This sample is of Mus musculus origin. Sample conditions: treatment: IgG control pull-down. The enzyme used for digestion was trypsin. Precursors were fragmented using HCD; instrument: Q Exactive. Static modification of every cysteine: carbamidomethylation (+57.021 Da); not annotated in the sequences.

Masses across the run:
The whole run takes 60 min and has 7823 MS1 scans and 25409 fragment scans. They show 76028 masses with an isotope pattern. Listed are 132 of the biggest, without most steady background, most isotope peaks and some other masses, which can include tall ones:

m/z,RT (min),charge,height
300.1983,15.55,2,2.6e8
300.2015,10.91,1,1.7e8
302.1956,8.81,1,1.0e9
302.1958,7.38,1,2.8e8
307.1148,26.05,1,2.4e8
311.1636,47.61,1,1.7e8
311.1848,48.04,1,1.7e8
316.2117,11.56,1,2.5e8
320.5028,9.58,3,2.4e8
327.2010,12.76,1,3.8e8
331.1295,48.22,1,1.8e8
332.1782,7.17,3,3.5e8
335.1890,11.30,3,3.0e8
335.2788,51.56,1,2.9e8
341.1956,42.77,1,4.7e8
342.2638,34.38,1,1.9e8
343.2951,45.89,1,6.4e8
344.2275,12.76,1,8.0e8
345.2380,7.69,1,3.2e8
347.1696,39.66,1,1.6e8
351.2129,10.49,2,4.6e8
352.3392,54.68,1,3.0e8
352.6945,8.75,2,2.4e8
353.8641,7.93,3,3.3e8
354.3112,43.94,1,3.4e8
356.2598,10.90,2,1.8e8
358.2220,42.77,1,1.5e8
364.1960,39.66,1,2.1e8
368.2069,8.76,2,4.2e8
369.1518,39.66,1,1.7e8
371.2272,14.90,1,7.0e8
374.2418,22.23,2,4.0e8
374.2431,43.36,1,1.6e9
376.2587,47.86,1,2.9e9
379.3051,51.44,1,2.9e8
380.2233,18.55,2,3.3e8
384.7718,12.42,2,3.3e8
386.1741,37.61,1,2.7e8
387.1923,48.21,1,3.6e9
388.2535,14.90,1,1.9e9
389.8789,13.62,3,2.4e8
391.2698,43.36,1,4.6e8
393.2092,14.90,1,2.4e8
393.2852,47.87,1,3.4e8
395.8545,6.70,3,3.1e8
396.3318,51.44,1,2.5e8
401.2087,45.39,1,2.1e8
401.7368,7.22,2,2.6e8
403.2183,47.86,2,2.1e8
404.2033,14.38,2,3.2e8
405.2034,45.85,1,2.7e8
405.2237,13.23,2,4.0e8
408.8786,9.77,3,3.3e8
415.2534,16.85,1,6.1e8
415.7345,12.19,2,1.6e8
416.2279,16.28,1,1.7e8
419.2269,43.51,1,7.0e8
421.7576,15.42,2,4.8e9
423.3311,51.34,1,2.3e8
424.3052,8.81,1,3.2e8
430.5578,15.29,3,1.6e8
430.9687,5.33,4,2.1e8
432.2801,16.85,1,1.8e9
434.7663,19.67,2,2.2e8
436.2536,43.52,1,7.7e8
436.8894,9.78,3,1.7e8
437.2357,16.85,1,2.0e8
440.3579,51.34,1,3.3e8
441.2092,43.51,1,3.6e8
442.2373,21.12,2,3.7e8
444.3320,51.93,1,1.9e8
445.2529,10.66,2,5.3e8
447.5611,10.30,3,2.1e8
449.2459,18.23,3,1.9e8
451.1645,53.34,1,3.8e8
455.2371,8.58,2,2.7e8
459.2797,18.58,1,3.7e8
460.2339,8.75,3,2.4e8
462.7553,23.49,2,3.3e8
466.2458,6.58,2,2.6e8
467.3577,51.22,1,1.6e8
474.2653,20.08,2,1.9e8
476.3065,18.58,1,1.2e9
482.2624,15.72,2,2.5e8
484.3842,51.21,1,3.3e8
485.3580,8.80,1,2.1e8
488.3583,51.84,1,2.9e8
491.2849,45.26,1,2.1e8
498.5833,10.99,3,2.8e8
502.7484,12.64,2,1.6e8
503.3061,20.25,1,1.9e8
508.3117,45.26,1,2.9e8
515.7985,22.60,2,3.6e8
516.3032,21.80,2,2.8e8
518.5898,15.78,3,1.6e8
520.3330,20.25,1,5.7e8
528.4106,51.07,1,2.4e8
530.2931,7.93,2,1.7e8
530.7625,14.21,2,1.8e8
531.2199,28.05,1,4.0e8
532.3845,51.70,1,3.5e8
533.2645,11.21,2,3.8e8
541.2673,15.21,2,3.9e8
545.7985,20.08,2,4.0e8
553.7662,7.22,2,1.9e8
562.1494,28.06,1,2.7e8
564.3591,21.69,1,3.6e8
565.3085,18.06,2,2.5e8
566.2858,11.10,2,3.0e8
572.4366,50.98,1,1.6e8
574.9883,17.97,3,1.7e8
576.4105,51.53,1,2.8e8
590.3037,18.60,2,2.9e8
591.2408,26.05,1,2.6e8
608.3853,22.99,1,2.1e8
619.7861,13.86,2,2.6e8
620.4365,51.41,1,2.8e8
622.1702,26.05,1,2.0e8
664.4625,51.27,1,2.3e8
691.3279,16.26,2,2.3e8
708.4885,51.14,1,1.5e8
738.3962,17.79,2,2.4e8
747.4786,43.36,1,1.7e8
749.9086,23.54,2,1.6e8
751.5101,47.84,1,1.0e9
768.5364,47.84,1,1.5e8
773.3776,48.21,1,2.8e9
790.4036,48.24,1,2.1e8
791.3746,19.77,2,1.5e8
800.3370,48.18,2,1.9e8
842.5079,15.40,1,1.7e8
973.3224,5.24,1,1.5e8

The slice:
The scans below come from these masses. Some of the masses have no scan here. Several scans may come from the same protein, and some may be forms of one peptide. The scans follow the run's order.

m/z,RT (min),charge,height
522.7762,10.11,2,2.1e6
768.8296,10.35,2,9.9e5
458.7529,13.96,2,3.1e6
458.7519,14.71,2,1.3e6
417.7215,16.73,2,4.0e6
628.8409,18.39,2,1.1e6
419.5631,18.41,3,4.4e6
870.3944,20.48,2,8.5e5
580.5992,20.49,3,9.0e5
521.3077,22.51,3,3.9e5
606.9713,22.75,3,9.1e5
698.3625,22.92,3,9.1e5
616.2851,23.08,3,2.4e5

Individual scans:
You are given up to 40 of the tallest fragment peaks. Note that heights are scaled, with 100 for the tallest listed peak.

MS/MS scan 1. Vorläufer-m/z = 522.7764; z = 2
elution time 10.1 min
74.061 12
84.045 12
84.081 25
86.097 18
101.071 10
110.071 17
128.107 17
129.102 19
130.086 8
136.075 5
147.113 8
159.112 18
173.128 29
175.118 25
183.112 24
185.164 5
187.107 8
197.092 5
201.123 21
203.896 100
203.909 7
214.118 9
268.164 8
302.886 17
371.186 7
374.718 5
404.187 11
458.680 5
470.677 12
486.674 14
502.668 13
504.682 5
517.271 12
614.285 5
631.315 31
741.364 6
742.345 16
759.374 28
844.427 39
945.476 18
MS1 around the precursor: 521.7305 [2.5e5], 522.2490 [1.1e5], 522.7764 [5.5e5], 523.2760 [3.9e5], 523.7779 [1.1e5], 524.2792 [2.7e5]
Assignment: not identified

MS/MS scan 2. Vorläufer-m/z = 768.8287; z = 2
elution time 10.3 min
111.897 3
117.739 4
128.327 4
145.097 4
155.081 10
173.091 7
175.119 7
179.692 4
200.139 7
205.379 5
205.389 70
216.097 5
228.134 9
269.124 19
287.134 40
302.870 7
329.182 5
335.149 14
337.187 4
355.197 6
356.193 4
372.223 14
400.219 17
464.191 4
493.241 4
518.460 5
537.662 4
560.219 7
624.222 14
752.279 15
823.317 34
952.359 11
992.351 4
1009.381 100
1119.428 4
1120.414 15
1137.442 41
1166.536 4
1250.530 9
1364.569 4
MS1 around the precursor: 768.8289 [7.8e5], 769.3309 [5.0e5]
Assignment: ATNLQGEAQCECR (confidence 0.99)
Protein: Myosin-binding protein C, cardiac-type (Mybpc3, O70468)
Interpreted peaks: 145.10 -> a(2), 155.08 -> b(2)-18, 173.09 -> b(2), 175.12 -> y(1), 200.14 -> int(NL-28), 216.10 -> int(TN), 228.13 -> int(NL), 269.12 -> b(3)-18, 287.13 -> b(3), 329.18 -> int(TNL), 335.15 -> y(2), 356.19 -> int(NLQ), 372.22 -> a(4), 400.22 -> b(4), 464.19 -> y(3), 560.22 -> y(9)-18^2, 624.22 -> y(4), 752.28 -> y(5), 823.32 -> y(6), 952.36 -> y(7), 992.35 -> y(8)-17, 1009.38 -> y(8), 1119.43 -> y(9)-18, 1120.41 -> y(9)-17, 1137.44 -> y(9), 1250.53 -> y(10), 1364.57 -> y(11)

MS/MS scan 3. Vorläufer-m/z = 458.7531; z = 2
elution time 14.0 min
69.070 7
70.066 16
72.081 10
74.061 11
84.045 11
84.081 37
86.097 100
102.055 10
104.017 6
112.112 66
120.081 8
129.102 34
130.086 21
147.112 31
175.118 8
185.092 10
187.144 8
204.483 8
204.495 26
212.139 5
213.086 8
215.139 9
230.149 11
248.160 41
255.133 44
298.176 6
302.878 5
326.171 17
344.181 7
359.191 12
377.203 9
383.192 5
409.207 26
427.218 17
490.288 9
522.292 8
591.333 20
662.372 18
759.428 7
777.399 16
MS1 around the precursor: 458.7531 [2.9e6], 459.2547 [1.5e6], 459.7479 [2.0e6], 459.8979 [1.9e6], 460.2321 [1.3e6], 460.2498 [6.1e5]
Assignment: [+26.0157]-EVTAIETK (confidence 0.60); or [+26.0157]-EVATIETK (confidence 0.25)
Protein: Structural maintenance of chromosomes protein 1A (Smc1a, Q9CU62), if the peptide is right
Interpreted peaks (top candidate): 72.08 -> imm(V), 74.06 -> imm(T), 84.05 -> imm(E-18), 84.08 -> imm(K-17), 86.10 -> imm(L/I), 102.06 -> imm(E), 129.10 -> y(1)-18, 130.09 -> y(1)-17, 147.11 -> y(1), 230.15 -> y(2)-18, 248.16 -> y(2), 255.13 -> b(2), 326.17 -> int(IET-18), 344.18 -> int(IET), 359.19 -> y(3)-18, 377.20 -> y(3), 409.21 -> b(4)-18, 427.22 -> b(4), 490.29 -> y(4), 522.29 -> b(5)-18, 662.37 -> y(6)

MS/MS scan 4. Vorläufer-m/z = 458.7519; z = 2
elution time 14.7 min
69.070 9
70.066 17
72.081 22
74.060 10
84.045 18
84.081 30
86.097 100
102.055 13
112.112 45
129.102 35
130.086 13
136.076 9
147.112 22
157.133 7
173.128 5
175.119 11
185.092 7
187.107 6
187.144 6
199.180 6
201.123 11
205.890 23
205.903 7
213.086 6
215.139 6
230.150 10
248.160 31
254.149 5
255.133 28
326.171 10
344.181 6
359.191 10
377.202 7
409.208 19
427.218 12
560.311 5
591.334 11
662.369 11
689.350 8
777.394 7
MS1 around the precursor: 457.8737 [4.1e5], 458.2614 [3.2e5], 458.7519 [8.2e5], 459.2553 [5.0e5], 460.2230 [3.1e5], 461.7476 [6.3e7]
Assignment: [+26.0157]-EVTAIETK (confidence 0.85)
Protein: Structural maintenance of chromosomes protein 1A (Smc1a, Q9CU62)
Interpreted peaks: 72.08 -> imm(V), 74.06 -> imm(T), 84.05 -> imm(E-18), 84.08 -> imm(K-17), 86.10 -> imm(L/I), 102.06 -> imm(E), 129.10 -> y(1)-18, 130.09 -> y(1)-17, 147.11 -> y(1), 173.13 -> int(VT-28), 201.12 -> int(VT), 230.15 -> y(2)-18, 248.16 -> y(2), 255.13 -> b(2), 326.17 -> int(IET-18), 344.18 -> int(IET), 359.19 -> y(3)-18, 377.20 -> y(3), 409.21 -> b(4)-18, 427.22 -> b(4), 662.37 -> y(6)

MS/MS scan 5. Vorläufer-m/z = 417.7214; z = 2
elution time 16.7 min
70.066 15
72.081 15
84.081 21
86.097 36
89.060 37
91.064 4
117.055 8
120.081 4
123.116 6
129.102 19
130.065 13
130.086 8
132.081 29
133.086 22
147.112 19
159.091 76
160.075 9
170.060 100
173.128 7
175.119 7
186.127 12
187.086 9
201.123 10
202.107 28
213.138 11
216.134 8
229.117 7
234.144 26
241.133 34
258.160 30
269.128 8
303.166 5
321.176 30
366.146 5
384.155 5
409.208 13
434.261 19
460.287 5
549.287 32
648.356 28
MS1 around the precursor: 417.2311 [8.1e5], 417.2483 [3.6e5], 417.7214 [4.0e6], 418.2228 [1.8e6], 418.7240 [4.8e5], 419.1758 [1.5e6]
Assignment: WVDLSSK (confidence 0.99)
Protein: Myosin-binding protein C, cardiac-type (Mybpc3, O70468)
Interpreted peaks: 72.08 -> imm(V), 84.08 -> imm(K-17), 86.10 -> imm(L/I), 129.10 -> y(1)-18, 130.09 -> y(1)-17, 147.11 -> y(1), 159.09 -> imm(W), 173.13 -> int(LS-28), 201.12 -> int(LS), 216.13 -> y(2)-18, 229.12 -> int(DL), 234.14 -> y(2), 258.16 -> a(2), 303.17 -> y(3)-18, 321.18 -> y(3), 409.21 -> precursor-17^2, 434.26 -> y(4), 549.29 -> y(5), 648.36 -> y(6)

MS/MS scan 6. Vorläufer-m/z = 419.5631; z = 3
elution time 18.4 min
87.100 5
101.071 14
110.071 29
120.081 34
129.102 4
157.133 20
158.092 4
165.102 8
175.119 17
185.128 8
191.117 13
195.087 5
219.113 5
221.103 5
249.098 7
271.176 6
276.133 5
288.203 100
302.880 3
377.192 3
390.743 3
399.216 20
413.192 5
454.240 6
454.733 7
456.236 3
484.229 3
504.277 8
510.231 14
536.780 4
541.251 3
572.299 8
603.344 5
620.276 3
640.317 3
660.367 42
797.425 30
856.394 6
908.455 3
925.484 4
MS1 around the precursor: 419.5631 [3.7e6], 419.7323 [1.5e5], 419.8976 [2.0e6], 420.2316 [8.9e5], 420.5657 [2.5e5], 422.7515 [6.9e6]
Assignment: IAFQHGVTDLR (confidence 0.99)
Protein: a variant or close relative of Myosin-binding protein C, cardiac-type (Mybpc3, O70468)
Interpreted peaks: 101.07 -> imm(Q), 110.07 -> imm(H), 120.08 -> imm(F), 157.13 -> a(2), 158.09 -> y(1)-17, 175.12 -> y(1), 185.13 -> b(2), 191.12 -> int(AF-28), 195.09 -> int(HG), 219.11 -> int(AF), 271.18 -> y(2)-17, 276.13 -> int(FQ), 288.20 -> y(2), 399.22 -> y(7)^2, 413.19 -> int(FQH), 454.24 -> y(8)-18^2, 454.73 -> y(8)-17^2, 484.23 -> int(AFQH), 504.28 -> y(4), 536.78 -> y(9)^2, 572.30 -> y(10)^2, 603.34 -> y(5), 660.37 -> y(6), 797.43 -> y(7), 908.46 -> y(8)-17, 925.48 -> y(8)

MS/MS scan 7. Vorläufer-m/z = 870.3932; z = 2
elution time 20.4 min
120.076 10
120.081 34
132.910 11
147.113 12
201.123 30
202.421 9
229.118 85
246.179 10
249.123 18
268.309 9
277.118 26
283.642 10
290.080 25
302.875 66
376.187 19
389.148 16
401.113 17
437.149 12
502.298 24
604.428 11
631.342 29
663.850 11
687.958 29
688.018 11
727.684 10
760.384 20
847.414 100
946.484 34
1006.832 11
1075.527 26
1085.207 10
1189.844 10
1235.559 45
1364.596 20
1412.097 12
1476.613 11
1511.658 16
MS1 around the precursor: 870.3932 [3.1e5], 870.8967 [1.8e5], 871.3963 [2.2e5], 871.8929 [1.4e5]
Assignment: VEFECEVSEEGAQVK (confidence 0.99)
Protein: Myosin-binding protein C, cardiac-type (Mybpc3, O70468)
Interpreted peaks: 120.08 -> imm(F), 147.11 -> y(1), 201.12 -> a(2), 229.12 -> b(2), 246.18 -> y(2), 249.12 -> int(EF-28), 277.12 -> int(EF), 290.08 -> int(EC), 376.19 -> b(3), 389.15 -> int(CEV), 437.15 -> int(FEC), 502.30 -> y(5), 631.34 -> y(6), 760.38 -> y(7), 847.41 -> y(8), 946.48 -> y(9), 1075.53 -> y(10), 1235.56 -> y(11), 1364.60 -> y(12), 1511.66 -> y(13)

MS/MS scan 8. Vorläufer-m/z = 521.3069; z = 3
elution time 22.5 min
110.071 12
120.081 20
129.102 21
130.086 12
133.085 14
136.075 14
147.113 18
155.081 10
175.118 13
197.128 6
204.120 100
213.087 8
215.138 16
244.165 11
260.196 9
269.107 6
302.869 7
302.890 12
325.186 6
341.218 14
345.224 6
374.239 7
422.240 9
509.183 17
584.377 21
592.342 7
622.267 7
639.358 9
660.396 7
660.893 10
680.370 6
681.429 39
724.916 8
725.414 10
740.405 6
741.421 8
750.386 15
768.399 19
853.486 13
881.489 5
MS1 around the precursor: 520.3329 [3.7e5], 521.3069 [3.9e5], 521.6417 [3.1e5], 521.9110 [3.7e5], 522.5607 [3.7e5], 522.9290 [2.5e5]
Assignment: IEGRPGASLPPLNLK (confidence 0.99)
Protein: Pyruvate carboxylase, mitochondrial (Pc, Q05920)
Interpreted peaks: 129.10 -> y(1)-18, 130.09 -> y(1)-17, 147.11 -> y(1), 215.14 -> a(2), 244.17 -> y(4)^2, 260.20 -> y(2), 325.19 -> int(PLN), 341.22 -> y(6)^2, 374.24 -> y(3), 422.24 -> int(PPLN), 584.38 -> y(5), 660.40 -> y(13)^2, 660.89 -> y(13)^2 iso1, 681.43 -> y(6), 724.92 -> y(14)^2, 725.41 -> y(14)^2 iso1, 740.41 -> a(8), 750.39 -> b(8)-18, 768.40 -> b(8), 853.49 -> a(9), 881.49 -> b(9)

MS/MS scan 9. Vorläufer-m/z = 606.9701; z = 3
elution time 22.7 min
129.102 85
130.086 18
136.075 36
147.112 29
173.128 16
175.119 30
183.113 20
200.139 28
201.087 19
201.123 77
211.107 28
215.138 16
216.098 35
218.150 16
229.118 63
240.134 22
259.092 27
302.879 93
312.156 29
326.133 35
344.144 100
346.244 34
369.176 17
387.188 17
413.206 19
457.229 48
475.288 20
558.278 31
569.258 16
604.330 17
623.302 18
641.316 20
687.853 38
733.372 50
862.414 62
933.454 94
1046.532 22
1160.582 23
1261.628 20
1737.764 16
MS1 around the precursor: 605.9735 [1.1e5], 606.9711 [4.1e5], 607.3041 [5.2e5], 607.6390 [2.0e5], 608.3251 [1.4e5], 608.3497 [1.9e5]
Assignment: no peptide assigned

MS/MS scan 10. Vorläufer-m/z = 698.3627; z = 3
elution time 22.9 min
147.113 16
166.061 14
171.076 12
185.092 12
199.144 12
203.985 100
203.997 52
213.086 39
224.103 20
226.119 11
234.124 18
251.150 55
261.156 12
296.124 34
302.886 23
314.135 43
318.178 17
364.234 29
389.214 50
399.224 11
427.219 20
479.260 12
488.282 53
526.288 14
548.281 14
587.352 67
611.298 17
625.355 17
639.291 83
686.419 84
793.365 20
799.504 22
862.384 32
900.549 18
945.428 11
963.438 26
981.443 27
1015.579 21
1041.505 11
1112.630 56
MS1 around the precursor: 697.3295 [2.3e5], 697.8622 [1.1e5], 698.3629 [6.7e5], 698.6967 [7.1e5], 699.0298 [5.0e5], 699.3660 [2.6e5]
Assignment: IHLDCPGSTPDTIVVVAGNK (confidence 0.99)
Protein: a variant or close relative of Myosin-binding protein C, cardiac-type (Mybpc3, O70468)
Interpreted peaks: 147.11 -> y(1), 185.09 -> int(PD-28), 199.14 -> int(VV), 213.09 -> int(PD), 251.15 -> b(2), 261.16 -> y(2), 296.12 -> int(TPD-18), 314.14 -> int(TPD), 318.18 -> y(3), 364.23 -> b(3), 389.21 -> y(4), 427.22 -> int(PDTI), 479.26 -> b(4), 488.28 -> y(5), 526.29 -> int(PDTIV), 587.35 -> y(6), 611.30 -> a(5), 625.36 -> int(PDTIVV), 639.29 -> b(5), 686.42 -> y(7), 793.37 -> b(7), 799.50 -> y(8), 862.38 -> b(8)-18, 900.55 -> y(9), 963.44 -> b(9)-18, 981.44 -> b(9), 1015.58 -> y(10), 1112.63 -> y(11)

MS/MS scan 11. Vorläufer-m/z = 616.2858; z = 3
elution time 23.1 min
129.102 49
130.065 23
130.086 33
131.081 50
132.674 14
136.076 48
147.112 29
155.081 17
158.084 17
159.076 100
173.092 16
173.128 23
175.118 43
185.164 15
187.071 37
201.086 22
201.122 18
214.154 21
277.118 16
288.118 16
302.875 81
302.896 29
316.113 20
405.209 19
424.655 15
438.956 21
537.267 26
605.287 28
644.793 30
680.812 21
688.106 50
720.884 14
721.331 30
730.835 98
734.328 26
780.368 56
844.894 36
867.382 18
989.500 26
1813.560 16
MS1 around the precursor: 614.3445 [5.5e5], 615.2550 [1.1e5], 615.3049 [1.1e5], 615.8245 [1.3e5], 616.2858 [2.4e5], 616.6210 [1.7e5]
Assignment: no reliable match

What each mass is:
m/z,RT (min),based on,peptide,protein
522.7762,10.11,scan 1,unassigned,-
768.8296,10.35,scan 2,ATNLQGEAQCECR,Mybpc3
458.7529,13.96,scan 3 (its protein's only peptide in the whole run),[+26.0157]-EVTAIETK (uncertain),"Smc1a, if the peptide is right (rests on one peptide)"
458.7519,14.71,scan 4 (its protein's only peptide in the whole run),[+26.0157]-EVTAIETK,Smc1a (rests on one peptide)
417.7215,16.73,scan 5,WVDLSSK,Mybpc3
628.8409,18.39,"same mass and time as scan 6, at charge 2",IAFQHGVTDLR,a variant or close relative of Mybpc3
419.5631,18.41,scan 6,IAFQHGVTDLR,a variant or close relative of Mybpc3
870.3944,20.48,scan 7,VEFECEVSEEGAQVK,Mybpc3
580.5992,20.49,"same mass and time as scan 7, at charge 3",VEFECEVSEEGAQVK,Mybpc3
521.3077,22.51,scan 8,IEGRPGASLPPLNLK,Pc
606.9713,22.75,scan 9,unassigned,-
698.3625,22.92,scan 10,IHLDCPGSTPDTIVVVAGNK,a variant or close relative of Mybpc3
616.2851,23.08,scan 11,unassigned,-

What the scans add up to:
- Scans 2, 5, 6, 7 and 10: 5 peptides of Myosin-binding protein C, cardiac-type (Mybpc3, O70468) or of its close relatives.